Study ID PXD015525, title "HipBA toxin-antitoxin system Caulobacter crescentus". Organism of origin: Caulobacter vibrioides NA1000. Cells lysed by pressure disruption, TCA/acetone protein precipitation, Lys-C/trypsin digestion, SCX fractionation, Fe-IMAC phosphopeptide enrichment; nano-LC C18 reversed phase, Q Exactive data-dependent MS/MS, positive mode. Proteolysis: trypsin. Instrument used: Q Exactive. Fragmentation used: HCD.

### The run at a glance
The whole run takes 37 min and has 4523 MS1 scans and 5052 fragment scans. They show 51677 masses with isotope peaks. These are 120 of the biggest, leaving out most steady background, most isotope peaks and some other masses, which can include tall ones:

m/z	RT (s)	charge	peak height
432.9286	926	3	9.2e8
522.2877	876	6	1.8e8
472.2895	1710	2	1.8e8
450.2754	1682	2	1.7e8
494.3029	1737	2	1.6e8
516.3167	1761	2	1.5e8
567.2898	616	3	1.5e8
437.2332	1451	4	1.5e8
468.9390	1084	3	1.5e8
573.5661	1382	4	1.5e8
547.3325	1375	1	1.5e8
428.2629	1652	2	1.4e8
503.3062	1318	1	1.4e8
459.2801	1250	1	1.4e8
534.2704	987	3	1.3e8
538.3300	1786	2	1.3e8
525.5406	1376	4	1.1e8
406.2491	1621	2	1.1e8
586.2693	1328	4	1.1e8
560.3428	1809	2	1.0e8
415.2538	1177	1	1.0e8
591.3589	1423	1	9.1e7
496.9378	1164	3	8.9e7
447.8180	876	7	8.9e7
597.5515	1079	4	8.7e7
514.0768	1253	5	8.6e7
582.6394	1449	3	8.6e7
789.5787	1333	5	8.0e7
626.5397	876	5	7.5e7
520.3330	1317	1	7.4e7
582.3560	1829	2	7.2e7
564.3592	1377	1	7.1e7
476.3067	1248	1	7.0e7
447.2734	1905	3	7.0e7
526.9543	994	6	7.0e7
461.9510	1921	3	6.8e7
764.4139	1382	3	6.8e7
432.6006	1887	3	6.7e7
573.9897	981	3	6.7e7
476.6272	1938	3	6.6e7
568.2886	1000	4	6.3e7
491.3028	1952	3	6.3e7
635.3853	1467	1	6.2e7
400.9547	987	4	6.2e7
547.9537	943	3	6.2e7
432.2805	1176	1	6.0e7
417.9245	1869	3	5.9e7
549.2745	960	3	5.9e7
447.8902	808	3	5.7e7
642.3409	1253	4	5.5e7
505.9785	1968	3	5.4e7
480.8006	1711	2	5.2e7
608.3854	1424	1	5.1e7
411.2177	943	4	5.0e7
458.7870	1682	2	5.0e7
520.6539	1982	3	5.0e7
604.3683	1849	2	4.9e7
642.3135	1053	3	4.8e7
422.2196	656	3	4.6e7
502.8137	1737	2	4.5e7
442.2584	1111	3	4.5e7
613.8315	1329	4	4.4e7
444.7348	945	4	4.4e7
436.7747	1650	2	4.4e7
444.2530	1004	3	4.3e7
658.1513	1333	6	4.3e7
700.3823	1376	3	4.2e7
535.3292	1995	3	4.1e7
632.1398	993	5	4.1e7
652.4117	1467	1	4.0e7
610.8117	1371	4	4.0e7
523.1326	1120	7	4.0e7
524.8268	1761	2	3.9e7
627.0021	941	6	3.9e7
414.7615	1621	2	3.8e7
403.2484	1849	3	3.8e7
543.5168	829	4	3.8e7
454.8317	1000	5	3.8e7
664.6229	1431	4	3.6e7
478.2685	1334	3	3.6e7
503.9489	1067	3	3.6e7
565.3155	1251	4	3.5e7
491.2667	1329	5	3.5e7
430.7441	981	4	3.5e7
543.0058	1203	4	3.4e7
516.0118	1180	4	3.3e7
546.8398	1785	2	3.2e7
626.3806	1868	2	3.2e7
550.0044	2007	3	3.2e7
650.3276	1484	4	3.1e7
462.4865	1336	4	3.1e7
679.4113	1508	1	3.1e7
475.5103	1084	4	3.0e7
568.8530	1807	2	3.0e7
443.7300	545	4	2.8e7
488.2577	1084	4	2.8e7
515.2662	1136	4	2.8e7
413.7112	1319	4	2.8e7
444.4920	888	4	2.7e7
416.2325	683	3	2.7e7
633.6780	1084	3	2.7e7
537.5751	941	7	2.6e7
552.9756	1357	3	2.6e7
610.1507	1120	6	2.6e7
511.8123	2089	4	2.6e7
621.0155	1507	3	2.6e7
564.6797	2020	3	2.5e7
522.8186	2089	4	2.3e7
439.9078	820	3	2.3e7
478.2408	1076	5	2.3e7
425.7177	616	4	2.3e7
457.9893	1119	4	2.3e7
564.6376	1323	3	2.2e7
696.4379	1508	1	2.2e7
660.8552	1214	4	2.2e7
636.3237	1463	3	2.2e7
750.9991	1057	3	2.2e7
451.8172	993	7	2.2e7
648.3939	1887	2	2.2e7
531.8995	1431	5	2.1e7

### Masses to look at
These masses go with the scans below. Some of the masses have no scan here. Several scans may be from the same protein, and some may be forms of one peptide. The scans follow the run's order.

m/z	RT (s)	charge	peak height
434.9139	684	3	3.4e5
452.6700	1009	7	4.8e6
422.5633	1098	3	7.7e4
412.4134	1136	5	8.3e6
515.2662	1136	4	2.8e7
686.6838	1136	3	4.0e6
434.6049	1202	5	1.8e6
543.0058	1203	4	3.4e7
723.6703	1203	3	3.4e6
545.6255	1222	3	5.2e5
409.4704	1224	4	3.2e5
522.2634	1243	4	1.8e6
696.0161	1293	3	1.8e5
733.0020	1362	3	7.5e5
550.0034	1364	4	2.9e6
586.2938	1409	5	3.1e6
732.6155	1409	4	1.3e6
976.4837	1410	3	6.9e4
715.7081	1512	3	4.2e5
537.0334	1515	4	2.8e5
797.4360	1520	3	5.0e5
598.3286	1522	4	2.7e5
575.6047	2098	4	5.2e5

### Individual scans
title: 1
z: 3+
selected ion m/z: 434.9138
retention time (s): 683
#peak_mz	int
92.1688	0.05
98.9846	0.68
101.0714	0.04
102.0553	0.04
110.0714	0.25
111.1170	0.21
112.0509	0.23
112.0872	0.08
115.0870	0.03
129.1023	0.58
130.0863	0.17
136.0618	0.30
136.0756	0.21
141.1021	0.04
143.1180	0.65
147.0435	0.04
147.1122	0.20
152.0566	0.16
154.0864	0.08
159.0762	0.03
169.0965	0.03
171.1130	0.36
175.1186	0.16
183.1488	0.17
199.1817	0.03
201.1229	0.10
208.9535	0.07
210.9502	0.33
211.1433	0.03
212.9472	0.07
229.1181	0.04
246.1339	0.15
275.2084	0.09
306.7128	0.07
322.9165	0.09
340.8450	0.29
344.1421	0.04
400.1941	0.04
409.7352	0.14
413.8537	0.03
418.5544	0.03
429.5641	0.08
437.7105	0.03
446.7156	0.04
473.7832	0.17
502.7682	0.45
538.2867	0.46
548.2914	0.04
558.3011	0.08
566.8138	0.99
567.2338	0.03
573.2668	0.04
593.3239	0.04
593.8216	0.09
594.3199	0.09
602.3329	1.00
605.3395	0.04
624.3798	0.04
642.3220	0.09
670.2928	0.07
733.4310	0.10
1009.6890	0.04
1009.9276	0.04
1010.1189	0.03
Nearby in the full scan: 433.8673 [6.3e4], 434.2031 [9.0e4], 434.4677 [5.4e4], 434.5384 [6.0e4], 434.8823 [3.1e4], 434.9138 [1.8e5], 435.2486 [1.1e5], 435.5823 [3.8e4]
Possible sequences:
1. VAGEGRPIYGRK	0.80
Protein: N-formylglutamate deformylase (CCNA_00780, A0A0H3C4L3), if the peptide is right
Fragment matches:
  102.0553 immonium E
  112.0872 immonium R-NH3
  129.1023 y1-H2O
  130.0863 y1-NH3
  136.0756 immonium Y
  143.1180 a2
  147.1122 y1
  171.1130 b2
  400.1941 int(GEGR)
  473.7832 y8++
  558.3011 y10-NH3++
  566.8138 y10++
  593.3239 y11-H2O++
  593.8216 y11-NH3++
  594.3199 y11-NH3++ isotope
  602.3329 y11++
  733.4310 y6

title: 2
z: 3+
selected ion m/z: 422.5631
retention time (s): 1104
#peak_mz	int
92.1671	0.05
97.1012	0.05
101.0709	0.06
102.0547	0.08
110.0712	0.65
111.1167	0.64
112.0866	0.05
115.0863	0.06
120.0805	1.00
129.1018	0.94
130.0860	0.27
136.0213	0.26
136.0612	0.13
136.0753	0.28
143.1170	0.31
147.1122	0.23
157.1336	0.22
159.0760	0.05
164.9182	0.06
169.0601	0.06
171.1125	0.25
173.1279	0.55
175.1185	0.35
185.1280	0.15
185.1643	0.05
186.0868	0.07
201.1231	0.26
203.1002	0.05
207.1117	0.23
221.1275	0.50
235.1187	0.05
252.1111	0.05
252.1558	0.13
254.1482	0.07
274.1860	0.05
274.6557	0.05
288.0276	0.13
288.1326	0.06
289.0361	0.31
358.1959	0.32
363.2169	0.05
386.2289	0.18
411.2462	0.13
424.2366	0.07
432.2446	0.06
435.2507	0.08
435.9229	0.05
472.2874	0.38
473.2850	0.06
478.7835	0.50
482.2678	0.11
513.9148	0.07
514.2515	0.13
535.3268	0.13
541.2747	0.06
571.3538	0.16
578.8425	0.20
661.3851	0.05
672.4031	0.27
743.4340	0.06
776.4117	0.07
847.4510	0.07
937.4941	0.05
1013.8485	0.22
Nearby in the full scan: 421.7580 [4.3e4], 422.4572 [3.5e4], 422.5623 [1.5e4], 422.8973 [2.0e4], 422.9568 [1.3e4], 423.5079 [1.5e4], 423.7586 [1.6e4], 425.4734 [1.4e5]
Possible sequences:
1. LASFADLHHVR	0.99
Protein: D-mannonate dehydratase CC2812 (CC_2812, Q9A4L8)
Fragment matches:
  110.0712 immonium H
  112.0866 immonium R-NH3
  120.0805 immonium F
  157.1336 a2
  175.1185 y1
  185.1280 b2
  254.1482 b3-H2O
  274.1860 y2
  274.6557 y4++
  411.2462 y3
  424.2366 y7++
  541.2747 y9++
  661.3851 y5
  776.4117 y6
  847.4510 y7

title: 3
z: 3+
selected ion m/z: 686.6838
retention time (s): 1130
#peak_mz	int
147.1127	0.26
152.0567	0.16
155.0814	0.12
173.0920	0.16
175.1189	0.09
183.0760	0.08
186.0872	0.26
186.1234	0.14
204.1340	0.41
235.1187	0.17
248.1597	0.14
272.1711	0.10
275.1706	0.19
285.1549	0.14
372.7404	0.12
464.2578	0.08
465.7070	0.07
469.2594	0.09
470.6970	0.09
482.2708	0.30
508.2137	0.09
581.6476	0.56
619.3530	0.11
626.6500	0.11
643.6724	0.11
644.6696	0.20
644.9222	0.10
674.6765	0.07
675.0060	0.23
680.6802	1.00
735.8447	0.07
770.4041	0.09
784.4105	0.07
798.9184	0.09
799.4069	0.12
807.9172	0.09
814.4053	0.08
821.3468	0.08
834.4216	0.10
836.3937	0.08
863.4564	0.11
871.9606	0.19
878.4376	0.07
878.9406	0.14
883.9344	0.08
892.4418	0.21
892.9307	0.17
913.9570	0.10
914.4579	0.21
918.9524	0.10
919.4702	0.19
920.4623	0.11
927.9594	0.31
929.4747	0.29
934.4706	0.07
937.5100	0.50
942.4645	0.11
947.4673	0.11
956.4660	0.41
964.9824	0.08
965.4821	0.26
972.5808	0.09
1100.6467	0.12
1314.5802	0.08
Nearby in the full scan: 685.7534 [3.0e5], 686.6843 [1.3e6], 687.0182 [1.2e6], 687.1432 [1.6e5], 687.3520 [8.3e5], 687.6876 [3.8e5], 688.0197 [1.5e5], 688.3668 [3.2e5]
Possible sequences:
1. EADGYREHGALDRLSLAGK	0.99
Protein: TonB-dependent receptor (CCNA_01859, A0A0H3C8C8)
Fragment matches:
  147.1127 y1
  173.0920 a2
  183.0760 b2-H2O
  186.1234 y2-H2O
  204.1340 y2
  275.1706 y3
  372.7404 y7++
  470.6970 b8-H2O++
  508.2137 b9++
  581.6476 y16+++
  619.3530 y12++
  643.6724 y18+++
  680.6802 precursor-H2O+++
  735.8447 b13++
  821.3468 b7
  863.4564 y16-NH3++
  871.9606 y16++
  883.9344 b16-NH3++
  892.4418 b16++
  918.9524 b17-H2O++
  920.4623 y17-H2O++
  927.9594 b17++
  929.4747 y17++
  947.4673 b18-H2O++
  956.4660 b18++
  972.5808 y9
  1100.6467 y11
  1314.5802 b12

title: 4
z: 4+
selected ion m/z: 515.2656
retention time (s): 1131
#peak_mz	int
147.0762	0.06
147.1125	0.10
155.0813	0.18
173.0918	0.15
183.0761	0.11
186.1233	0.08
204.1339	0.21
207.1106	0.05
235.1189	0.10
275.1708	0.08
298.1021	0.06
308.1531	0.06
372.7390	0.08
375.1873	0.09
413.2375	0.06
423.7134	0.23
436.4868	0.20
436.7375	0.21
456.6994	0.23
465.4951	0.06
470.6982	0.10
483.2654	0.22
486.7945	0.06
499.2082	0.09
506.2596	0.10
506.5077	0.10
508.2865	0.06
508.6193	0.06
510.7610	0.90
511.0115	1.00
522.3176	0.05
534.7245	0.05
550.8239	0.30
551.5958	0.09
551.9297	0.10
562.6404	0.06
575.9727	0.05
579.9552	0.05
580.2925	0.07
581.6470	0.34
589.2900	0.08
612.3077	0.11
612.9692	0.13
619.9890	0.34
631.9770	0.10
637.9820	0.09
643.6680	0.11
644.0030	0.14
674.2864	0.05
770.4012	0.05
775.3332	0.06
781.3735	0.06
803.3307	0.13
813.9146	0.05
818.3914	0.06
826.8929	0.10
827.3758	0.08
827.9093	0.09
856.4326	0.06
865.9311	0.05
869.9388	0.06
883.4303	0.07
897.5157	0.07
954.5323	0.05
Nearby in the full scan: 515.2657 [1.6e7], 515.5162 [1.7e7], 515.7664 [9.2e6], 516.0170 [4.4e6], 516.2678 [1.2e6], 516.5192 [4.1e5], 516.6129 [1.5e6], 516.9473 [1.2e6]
Same neutral mass as scan 3, at another charge and at about the same time. The peaks in common include that scan's y1, y2, y3, y7++, y16+++ and y18+++.
Possible sequences:
1. EADGYREHGALDRLSLAGK	0.99
Protein: TonB-dependent receptor (CCNA_01859, A0A0H3C8C8)
Fragment matches:
  147.1125 y1
  173.0918 a2
  183.0761 b2-H2O
  186.1233 y2-H2O
  204.1339 y2
  275.1708 y3
  298.1021 b3-H2O
  372.7390 y7++
  413.2375 y12+++
  436.4868 y16++++
  436.7375 y16++++ isotope
  470.6982 b8-H2O++
  486.7945 y9++
  499.2082 b9-H2O++
  508.2865 y14+++
  508.6193 y14+++ isotope
  510.7610 precursor-H2O++++
  511.0115 precursor-NH3++++
  522.3176 y10++
  534.7245 b10-H2O++
  550.8239 y11++
  562.6404 y15+++
  581.6470 y16+++
  619.9890 y17+++
  637.9820 b18+++
  643.6680 y18+++
  644.0030 y18+++ isotope
  674.2864 b6-H2O
  803.3307 b7-H2O
  826.8929 b15-H2O++
  827.3758 b15-NH3++
  883.4303 b16-H2O++

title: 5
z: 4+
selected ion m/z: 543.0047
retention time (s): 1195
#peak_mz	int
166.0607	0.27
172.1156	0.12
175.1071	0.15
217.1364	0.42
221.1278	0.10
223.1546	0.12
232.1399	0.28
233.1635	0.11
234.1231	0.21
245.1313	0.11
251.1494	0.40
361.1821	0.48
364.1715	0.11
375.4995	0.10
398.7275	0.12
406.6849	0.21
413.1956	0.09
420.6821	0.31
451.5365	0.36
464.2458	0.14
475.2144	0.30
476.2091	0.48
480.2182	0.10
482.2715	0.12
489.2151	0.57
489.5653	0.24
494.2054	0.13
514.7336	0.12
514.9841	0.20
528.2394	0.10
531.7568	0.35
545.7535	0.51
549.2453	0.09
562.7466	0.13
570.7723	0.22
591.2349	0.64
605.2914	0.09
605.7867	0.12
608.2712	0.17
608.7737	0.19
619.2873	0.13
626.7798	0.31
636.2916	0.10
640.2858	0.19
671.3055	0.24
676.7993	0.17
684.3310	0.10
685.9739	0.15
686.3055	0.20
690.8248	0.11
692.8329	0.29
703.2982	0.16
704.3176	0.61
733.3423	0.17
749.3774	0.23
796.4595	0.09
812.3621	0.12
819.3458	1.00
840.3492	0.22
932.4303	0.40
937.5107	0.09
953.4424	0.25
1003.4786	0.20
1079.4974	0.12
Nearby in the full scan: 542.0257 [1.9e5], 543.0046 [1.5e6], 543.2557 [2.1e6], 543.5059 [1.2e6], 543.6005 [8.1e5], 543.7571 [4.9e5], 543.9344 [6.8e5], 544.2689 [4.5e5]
Possible sequences:
1. IHGTDRDSAHFLDLDDEGR	0.99
Protein: Zinc dependent phospholipase C/S1-P1 nuclease-family protein (CCNA_01183, A0A0H3C6P5)
Fragment matches:
  223.1546 a2
  232.1399 y2
  251.1494 b2
  361.1821 y3
  364.1715 b10+++
  413.1956 b11+++
  476.2091 y4
  514.7336 y18++++
  514.9841 y18++++ isotope
  545.7535 b10++
  591.2349 y5
  619.2873 b11++
  640.2858 y17+++
  685.9739 y18+++
  686.3055 y6-H2O
  704.3176 y6
  733.3423 b13++
  819.3458 y7
  932.4303 y8
  953.4424 b9
  1079.4974 y9

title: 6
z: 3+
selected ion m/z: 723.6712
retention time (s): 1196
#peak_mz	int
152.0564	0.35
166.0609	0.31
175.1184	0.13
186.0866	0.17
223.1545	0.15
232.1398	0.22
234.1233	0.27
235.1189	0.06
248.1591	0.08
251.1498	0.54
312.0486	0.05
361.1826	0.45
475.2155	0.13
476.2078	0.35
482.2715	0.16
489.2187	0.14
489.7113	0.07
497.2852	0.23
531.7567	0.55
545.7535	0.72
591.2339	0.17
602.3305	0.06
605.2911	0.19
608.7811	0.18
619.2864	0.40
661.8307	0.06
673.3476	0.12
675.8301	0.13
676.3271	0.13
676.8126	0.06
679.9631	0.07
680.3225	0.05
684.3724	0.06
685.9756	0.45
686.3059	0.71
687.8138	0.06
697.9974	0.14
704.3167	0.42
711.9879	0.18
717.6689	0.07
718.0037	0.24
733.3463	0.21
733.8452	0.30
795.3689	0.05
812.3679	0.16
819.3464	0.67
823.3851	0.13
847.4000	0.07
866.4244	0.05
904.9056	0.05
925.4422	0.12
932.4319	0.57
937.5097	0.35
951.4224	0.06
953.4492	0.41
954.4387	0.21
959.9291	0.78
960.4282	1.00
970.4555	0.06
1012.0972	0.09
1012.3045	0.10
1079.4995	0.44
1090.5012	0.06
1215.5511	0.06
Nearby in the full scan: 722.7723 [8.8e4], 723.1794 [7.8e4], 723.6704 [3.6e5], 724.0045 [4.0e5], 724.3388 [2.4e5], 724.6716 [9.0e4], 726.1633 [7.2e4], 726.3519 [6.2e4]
Same neutral mass as scan 5, at another charge and at about the same time. Shared peaks include that scan's y3, y4, y5, y6, y7, y8, y9 and y18+++.
Possible sequences:
1. IHGTDRDSAHFLDLDDEGR	0.99
Protein: Zinc dependent phospholipase C/S1-P1 nuclease-family protein (CCNA_01183, A0A0H3C6P5)
Fragment matches:
  175.1184 y1
  223.1545 a2
  232.1398 y2
  251.1498 b2
  361.1826 y3
  476.2078 y4
  545.7535 b10++
  591.2339 y5
  608.7811 y10++
  619.2864 b11++
  675.8301 b12++
  676.3271 b12++ isotope
  685.9756 y18+++
  686.3059 y6-H2O
  687.8138 y12++
  704.3167 y6
  717.6689 precursor-H2O+++
  733.3463 b13++
  733.8452 b13++ isotope
  795.3689 b7
  819.3464 y7
  823.3851 y14++
  847.4000 b15++
  904.9056 b16++
  925.4422 a9
  932.4319 y8
  951.4224 y17-NH3++
  953.4492 b9
  959.9291 y17++
  960.4282 b17-H2O++
  1079.4995 y9
  1090.5012 b10

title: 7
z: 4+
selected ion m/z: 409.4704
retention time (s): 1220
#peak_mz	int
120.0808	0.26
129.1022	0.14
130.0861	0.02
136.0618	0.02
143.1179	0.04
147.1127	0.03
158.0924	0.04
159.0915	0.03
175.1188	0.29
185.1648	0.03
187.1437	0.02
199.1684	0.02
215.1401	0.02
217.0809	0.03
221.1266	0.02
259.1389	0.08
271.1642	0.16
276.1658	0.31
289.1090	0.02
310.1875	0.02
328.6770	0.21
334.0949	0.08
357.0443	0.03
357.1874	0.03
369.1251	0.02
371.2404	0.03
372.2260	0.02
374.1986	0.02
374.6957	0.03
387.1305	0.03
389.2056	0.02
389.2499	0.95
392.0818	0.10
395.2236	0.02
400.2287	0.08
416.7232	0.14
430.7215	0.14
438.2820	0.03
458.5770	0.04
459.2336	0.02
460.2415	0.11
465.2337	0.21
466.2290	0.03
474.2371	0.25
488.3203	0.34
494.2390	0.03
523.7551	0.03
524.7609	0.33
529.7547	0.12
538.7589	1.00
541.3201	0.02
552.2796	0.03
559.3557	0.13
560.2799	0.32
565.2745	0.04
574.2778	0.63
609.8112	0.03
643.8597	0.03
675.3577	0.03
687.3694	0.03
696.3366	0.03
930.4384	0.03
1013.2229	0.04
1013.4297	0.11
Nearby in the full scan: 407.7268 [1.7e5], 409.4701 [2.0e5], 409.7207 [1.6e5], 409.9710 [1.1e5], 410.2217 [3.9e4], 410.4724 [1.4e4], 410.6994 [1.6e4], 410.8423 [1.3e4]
Possible sequences:
1. RLRDDGFSEAVLTR	0.99
Protein: Xanthine dehydrogenase accessory protein XdhC (CCNA_02700, A0A0H3C9S7)
Fragment matches:
  120.0808 immonium F
  158.0924 y1-NH3
  175.1188 y1
  187.1437 int(LT-CO)
  215.1401 int(LT)
  217.0809 int(SE)
  259.1389 y2-NH3
  271.1642 b4++
  276.1658 y2
  328.6770 b5++
  357.1874 b6++
  371.2404 y3-H2O
  372.2260 y3-NH3
  389.2499 y3
  430.7215 b7++
  465.2337 b8-H2O++
  474.2371 b8++
  488.3203 y4
  529.7547 b9-H2O++
  538.7589 b9++
  541.3201 b4
  559.3557 y5
  565.2745 b10-H2O++
  574.2778 b10++
  696.3366 b6-NH3
  930.4384 b8-NH3

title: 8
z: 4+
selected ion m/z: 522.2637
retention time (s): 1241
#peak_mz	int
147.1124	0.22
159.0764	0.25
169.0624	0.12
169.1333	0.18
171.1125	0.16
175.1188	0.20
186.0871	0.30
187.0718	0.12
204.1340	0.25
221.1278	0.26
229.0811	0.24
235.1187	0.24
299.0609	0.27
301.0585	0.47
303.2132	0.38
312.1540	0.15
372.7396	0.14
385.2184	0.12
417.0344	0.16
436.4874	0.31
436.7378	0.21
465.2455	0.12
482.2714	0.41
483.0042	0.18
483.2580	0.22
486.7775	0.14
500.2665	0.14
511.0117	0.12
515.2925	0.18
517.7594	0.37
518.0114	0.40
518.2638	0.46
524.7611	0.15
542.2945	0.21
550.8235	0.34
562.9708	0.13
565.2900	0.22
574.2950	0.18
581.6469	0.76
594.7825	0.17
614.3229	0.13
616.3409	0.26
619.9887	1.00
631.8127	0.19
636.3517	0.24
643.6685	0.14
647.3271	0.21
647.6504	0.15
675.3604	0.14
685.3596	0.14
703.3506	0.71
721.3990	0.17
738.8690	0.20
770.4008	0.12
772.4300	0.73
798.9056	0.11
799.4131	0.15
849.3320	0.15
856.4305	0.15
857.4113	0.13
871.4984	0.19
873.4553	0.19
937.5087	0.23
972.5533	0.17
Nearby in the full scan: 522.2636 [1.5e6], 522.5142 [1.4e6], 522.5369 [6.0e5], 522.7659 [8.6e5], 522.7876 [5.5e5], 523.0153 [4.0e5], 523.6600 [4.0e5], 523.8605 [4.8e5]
Possible sequences:
1. (fo)-EADGYREHGALDRLSLAGK	0.35
Protein: TonB-dependent receptor (CCNA_01859, A0A0H3C8C8), if the peptide is right
Fragment matches:
  147.1124 y1
  204.1340 y2
  229.0811 b2
  372.7396 y7++
  385.2184 int(LDR)
  436.4874 y16++++
  436.7378 y16++++ isotope
  465.2455 y17++++
  483.0042 y18++++
  483.2580 y18++++ isotope
  517.7594 precursor-H2O++++
  518.0114 precursor-H2O++++ isotope
  518.2638 precursor-H2O++++ 2nd isotope
  550.8235 y11++
  581.6469 y16+++
  619.9887 y17+++
  643.6685 y18+++
  675.3604 y13-NH3++
  849.3320 b7

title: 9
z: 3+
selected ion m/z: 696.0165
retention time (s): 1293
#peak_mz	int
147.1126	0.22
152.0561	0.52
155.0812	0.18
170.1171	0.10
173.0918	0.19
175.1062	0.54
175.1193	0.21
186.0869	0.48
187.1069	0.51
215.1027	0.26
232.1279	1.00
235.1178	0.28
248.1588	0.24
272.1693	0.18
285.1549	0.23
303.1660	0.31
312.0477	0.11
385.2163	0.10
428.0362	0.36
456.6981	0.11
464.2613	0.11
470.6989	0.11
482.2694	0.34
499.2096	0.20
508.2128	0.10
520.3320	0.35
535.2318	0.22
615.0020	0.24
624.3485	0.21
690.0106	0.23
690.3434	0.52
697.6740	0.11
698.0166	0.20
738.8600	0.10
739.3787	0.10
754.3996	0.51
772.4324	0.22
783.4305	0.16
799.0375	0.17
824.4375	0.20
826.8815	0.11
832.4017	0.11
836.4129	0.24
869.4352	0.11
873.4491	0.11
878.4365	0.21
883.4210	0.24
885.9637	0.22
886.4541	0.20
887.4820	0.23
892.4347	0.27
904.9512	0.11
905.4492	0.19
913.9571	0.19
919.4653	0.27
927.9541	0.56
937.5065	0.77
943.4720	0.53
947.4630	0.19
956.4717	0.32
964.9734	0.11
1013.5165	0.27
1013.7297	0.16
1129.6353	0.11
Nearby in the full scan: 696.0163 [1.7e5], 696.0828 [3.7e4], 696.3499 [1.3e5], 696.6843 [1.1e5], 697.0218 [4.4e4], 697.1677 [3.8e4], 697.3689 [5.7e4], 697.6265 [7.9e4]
Possible sequences: no reliable match

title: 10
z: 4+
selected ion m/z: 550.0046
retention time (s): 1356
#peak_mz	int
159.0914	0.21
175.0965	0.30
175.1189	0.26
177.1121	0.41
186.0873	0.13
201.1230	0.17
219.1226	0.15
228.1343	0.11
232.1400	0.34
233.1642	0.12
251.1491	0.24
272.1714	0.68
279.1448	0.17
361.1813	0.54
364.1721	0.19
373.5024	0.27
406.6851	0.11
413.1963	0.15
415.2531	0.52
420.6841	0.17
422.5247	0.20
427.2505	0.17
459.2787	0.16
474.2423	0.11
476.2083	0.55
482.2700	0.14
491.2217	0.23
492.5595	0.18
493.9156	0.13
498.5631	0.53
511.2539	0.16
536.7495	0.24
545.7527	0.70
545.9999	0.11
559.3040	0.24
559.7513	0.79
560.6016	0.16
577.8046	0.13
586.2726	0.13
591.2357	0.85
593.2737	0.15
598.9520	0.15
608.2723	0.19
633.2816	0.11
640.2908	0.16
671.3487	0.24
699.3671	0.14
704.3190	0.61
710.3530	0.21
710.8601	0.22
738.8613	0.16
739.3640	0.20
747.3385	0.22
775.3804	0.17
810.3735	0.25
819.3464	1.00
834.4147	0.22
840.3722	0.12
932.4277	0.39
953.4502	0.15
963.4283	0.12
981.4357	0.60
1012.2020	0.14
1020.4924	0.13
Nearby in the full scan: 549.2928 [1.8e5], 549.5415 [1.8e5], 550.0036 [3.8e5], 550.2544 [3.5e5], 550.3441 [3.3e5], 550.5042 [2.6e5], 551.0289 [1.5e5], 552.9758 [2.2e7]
Relative to scan 6, this peptide measures about 28.00 Da heavier. Shared peaks include that scan's y1, y2, y3, y4, y5, y6, y7 and y8. Shifted by that mass, divided by the ion's charge: that scan's b2 to 279.1448, b9 to 981.4357, b10++ to 559.7513, b11++ to 633.2816, b13++ to 747.3385.
Possible sequences:
1. (fo)-IHGTDRDSAHFLDLDDEGR	0.65
Protein: Zinc dependent phospholipase C/S1-P1 nuclease-family protein (CCNA_01183, A0A0H3C6P5), if the peptide is right
Fragment matches:
  175.1189 y1
  232.1400 y2
  251.1491 a2
  279.1448 b2
  361.1813 y3
  373.5024 b10+++
  422.5247 b11+++
  476.2083 y4
  491.2217 b9++
  498.5631 b13+++
  559.7513 b10++
  591.2357 y5
  633.2816 b11++
  640.2908 y17+++
  704.3190 y6
  747.3385 b13++
  819.3464 y7
  932.4277 y8
  963.4283 b9-H2O
  981.4357 b9

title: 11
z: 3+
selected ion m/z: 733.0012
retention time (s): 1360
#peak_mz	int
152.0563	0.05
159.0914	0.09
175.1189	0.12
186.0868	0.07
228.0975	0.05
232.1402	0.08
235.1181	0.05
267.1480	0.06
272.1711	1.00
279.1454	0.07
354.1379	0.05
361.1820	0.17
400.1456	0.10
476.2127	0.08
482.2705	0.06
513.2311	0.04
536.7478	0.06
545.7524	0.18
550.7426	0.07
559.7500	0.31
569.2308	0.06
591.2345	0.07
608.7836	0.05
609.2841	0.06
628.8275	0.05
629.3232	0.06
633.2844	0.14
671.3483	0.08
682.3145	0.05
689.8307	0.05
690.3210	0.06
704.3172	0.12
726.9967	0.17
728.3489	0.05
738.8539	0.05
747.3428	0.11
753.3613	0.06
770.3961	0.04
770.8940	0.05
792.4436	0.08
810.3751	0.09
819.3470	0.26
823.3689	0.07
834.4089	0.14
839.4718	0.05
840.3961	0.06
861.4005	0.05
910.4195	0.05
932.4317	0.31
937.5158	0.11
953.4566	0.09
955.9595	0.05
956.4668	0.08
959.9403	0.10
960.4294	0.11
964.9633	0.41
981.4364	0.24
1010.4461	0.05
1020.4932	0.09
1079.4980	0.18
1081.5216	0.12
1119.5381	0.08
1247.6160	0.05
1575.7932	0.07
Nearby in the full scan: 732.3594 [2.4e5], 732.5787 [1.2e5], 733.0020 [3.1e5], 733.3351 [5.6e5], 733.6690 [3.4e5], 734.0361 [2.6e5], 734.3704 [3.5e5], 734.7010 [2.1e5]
Compared with scan 6, the neutral mass is about 27.99 Da heavier. Recurring here: scan 6's y4, y5, y6, y7, y8, y9, y10++ and y17++. Shifted by that mass, divided by the ion's charge: scan 6's b2 to 279.1454, b7 to 823.3689, b9 to 981.4364, b10++ to 559.7500, b11++ to 633.2844.
Possible sequences:
1. (fo)-IHGTDRDSAHFLDLDDEGR	0.85
Protein: Zinc dependent phospholipase C/S1-P1 nuclease-family protein (CCNA_01183, A0A0H3C6P5)
Fragment matches:
  175.1189 y1
  232.1402 y2
  279.1454 b2
  361.1820 y3
  476.2127 y4
  550.7426 b10-H2O++
  559.7500 b10++
  591.2345 y5
  608.7836 y10++
  609.2841 y10++ isotope
  633.2844 b11++
  689.8307 b12++
  704.3172 y6
  726.9967 precursor-H2O+++
  747.3428 b13++
  819.3470 y7
  823.3689 b7
  861.4005 b15++
  932.4317 y8
  959.9403 y17++
  981.4364 b9
  1079.4980 y9

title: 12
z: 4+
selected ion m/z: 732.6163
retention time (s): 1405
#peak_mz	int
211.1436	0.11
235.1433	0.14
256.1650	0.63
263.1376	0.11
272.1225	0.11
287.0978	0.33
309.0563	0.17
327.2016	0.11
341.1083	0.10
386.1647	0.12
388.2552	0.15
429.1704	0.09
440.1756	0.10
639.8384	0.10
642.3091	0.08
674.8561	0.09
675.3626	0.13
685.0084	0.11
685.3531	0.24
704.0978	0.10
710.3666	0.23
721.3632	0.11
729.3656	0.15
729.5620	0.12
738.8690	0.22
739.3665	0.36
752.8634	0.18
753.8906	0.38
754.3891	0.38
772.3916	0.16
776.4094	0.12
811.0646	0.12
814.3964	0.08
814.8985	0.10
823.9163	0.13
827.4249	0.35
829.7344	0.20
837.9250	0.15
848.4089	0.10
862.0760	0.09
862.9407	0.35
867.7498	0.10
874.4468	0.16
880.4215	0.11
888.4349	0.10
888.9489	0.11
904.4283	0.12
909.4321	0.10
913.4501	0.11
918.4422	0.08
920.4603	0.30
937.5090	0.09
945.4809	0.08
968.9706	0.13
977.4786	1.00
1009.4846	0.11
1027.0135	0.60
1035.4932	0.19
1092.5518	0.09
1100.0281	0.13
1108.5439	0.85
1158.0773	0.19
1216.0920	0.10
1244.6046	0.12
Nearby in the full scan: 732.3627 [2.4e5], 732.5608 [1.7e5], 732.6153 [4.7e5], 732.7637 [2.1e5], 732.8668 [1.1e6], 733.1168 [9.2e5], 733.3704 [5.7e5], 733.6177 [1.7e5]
Possible sequences:
1. ALAANGDVYVNDAFSAAHRAHASTEGLAK	0.99
Protein: Phosphoglycerate kinase (pgk, B8H4J9)
Fragment matches:
  235.1433 int(VY-CO)
  256.1650 b3
  263.1376 int(VY)
  272.1225 int(GDV)
  287.0978 int(NGD)
  327.2016 b4
  386.1647 int(NGDV)
  388.2552 y4
  674.8561 y13++
  675.3626 y13++ isotope
  685.0084 y20+++
  710.3666 y14++
  739.3665 y21+++
  753.8906 y15++
  754.3891 y15++ isotope
  772.3916 y22+++
  776.4094 y8
  827.4249 y16++
  829.7344 y24+++
  862.9407 y17++
  867.7498 y25+++
  920.4603 y18++
  968.9706 y19-NH3++
  977.4786 y19++
  1027.0135 y20++
  1100.0281 y21-NH3++
  1108.5439 y21++
  1158.0773 y22++

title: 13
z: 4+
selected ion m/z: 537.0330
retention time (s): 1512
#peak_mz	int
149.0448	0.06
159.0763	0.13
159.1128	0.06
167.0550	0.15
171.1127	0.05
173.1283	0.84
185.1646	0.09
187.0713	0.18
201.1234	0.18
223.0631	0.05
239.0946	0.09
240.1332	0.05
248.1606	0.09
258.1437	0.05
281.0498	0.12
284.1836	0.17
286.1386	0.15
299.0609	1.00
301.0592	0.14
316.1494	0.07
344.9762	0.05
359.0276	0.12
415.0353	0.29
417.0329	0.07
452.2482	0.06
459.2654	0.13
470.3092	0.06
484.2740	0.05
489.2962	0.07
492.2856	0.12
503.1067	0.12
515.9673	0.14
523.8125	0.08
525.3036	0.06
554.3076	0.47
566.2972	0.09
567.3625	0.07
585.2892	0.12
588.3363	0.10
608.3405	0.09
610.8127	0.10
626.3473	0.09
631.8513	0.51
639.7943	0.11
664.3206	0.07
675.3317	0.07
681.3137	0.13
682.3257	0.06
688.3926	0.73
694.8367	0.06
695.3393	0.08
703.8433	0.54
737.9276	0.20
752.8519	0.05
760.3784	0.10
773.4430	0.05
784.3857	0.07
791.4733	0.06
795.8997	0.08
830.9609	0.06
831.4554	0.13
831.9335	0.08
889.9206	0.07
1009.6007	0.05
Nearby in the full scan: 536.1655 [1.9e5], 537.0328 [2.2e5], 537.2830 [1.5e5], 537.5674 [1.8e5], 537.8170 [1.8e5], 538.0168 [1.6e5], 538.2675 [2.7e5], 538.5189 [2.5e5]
Possible sequences:
1. TPTAIAAIGEYAREPDRWK	0.90
Protein: Zinc dependent phospholipase C/S1-P1 nuclease-family protein (CCNA_01183, A0A0H3C6P5)
Fragment matches:
  171.1127 a2
  484.2740 b5
  489.2962 y3
  608.3405 b7-H2O
  610.8127 y9++
  626.3473 b7
  675.3317 y10++
  694.8367 y11-H2O++
  695.3393 y11-NH3++
  703.8433 y11++
  760.3784 y12++
  795.8997 y13++

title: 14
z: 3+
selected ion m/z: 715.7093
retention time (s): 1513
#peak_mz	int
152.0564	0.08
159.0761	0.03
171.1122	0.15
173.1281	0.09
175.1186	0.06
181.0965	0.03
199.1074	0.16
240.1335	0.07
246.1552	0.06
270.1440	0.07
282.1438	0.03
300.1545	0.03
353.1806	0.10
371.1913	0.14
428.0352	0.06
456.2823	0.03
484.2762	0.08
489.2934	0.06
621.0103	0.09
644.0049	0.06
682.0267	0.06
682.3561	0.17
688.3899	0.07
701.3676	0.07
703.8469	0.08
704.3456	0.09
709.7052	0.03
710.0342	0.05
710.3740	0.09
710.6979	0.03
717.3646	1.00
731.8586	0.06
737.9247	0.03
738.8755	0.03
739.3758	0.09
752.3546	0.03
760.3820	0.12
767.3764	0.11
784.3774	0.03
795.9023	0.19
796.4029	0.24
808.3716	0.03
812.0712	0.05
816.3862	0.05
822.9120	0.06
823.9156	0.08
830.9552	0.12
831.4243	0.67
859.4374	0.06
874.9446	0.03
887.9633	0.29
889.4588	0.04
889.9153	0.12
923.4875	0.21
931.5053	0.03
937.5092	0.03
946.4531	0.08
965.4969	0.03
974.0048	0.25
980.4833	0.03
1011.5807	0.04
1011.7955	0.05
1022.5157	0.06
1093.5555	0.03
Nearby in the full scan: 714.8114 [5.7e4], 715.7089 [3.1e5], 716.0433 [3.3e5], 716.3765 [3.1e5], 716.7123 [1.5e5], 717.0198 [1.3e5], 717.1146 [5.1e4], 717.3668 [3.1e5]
Same neutral mass as scan 13, in a different charge state and at about the same time. The peaks in common include scan 13's b5, y3, y11++, y12++ and y13++.
Possible sequences:
1. TPTAIAAIGEYAREPDRWK	0.99
Protein: Zinc dependent phospholipase C/S1-P1 nuclease-family protein (CCNA_01183, A0A0H3C6P5)
Fragment matches:
  171.1122 a2
  181.0965 b2-H2O
  199.1074 b2
  270.1440 int(PTA)
  282.1438 b3-H2O
  300.1545 b3
  353.1806 b4-H2O
  371.1913 b4
  456.2823 a5
  484.2762 b5
  489.2934 y3
  682.0267 y18+++
  701.3676 y5
  703.8469 y11++
  704.3456 y11++ isotope
  709.7052 precursor-H2O+++
  710.0342 precursor-NH3+++
  710.3740 precursor-NH3+++ isotope
  760.3820 y12++
  795.9023 y13++
  796.4029 y13++ isotope
  822.9120 y14-NH3++
  831.4243 y14++
  887.9633 y15++
  923.4875 y16++
  965.4969 y17-NH3++
  974.0048 y17++
  1022.5157 y18++

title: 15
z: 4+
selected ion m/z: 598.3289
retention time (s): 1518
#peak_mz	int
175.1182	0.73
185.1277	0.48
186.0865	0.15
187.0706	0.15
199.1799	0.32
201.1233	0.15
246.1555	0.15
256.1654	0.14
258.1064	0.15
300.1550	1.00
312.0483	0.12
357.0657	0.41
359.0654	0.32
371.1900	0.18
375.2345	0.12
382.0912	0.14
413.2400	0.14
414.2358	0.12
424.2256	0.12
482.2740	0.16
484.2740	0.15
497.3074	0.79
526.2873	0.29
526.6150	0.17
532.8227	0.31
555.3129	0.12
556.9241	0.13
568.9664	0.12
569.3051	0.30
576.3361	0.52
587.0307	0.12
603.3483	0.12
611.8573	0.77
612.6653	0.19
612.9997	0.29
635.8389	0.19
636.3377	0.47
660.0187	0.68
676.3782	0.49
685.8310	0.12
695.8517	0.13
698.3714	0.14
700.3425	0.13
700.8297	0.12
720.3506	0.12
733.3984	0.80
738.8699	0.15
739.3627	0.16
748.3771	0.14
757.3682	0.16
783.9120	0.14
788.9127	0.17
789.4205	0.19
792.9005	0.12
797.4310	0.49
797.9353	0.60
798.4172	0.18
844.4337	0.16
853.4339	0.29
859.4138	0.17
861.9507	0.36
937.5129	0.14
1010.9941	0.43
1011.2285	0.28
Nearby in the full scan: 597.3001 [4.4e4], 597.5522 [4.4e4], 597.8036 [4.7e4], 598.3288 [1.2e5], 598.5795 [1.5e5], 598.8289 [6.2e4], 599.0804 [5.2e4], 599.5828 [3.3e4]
Possible sequences:
1. ADLLAALEQNEASAPAARPGLRR	0.99
Protein: Bifunctional uridylyltransferase/uridylyl-removing enzyme (glnD, B8GWX0)
Fragment matches:
  175.1182 y1
  185.1277 int(LA)
  187.0706 b2
  256.1654 int(LAA)
  258.1064 int(EQ)
  300.1550 b3
  371.1900 int(LEQ)
  413.2400 b4
  484.2740 b5
  497.3074 y9++
  532.8227 y10++
  555.3129 b6
  576.3361 y11++
  603.3483 y12-NH3++
  611.8573 y12++
  612.6653 y17+++
  612.9997 y17+++ isotope
  636.3377 y18+++
  660.0187 y19+++
  676.3782 y13++
  733.3984 y14++
  788.9127 y15-NH3++
  789.4205 y15-NH3++ isotope
  797.4310 b8
  853.4339 y16-NH3++
  861.9507 y16++

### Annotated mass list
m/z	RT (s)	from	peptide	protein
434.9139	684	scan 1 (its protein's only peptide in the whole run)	VAGEGRPIYGRK (uncertain)	N-formylglutamate deformylase (A0A0H3C4L3), if the peptide is right (rests on one peptide)
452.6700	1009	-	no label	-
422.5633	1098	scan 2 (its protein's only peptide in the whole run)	LASFADLHHVR	CC_2812 (rests on one peptide)
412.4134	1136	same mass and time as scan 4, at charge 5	EADGYREHGALDRLSLAGK	TonB-dependent receptor (A0A0H3C8C8)
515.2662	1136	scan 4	EADGYREHGALDRLSLAGK	TonB-dependent receptor (A0A0H3C8C8)
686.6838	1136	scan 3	EADGYREHGALDRLSLAGK	TonB-dependent receptor (A0A0H3C8C8)
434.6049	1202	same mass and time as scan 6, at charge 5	IHGTDRDSAHFLDLDDEGR	Zinc dependent phospholipase C/S1-P1 nuclease-family protein (A0A0H3C6P5)
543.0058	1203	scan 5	IHGTDRDSAHFLDLDDEGR	Zinc dependent phospholipase C/S1-P1 nuclease-family protein (A0A0H3C6P5)
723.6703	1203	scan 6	IHGTDRDSAHFLDLDDEGR	Zinc dependent phospholipase C/S1-P1 nuclease-family protein (A0A0H3C6P5)
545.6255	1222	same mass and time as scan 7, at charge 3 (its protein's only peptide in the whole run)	RLRDDGFSEAVLTR	Xanthine dehydrogenase accessory protein XdhC (A0A0H3C9S7) (rests on one peptide)
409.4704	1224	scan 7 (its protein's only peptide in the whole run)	RLRDDGFSEAVLTR	Xanthine dehydrogenase accessory protein XdhC (A0A0H3C9S7) (rests on one peptide)
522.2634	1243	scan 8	(fo)-EADGYREHGALDRLSLAGK (only a guess)	TonB-dependent receptor (A0A0H3C8C8), if the peptide is right
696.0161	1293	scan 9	no label	-
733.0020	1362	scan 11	(fo)-IHGTDRDSAHFLDLDDEGR	Zinc dependent phospholipase C/S1-P1 nuclease-family protein (A0A0H3C6P5)
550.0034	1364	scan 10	(fo)-IHGTDRDSAHFLDLDDEGR (uncertain)	Zinc dependent phospholipase C/S1-P1 nuclease-family protein (A0A0H3C6P5), if the peptide is right
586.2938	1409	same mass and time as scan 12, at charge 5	ALAANGDVYVNDAFSAAHRAHASTEGLAK	pgk
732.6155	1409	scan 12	ALAANGDVYVNDAFSAAHRAHASTEGLAK	pgk
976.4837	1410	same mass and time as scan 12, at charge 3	ALAANGDVYVNDAFSAAHRAHASTEGLAK	pgk
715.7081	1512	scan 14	TPTAIAAIGEYAREPDRWK	Zinc dependent phospholipase C/S1-P1 nuclease-family protein (A0A0H3C6P5)
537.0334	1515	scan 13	TPTAIAAIGEYAREPDRWK	Zinc dependent phospholipase C/S1-P1 nuclease-family protein (A0A0H3C6P5)
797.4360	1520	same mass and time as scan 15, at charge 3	ADLLAALEQNEASAPAARPGLRR	glnD
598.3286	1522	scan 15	ADLLAALEQNEASAPAARPGLRR	glnD
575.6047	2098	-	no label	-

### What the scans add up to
- Scans 5, 6, 11, 13 and 14: 2 peptides of Zinc dependent phospholipase C/S1-P1 nuclease-family protein (CCNA_01183, A0A0H3C6P5). These scans cover residues 52-70 and 75-93 of its 342 residues. Scan 10 may belong here too.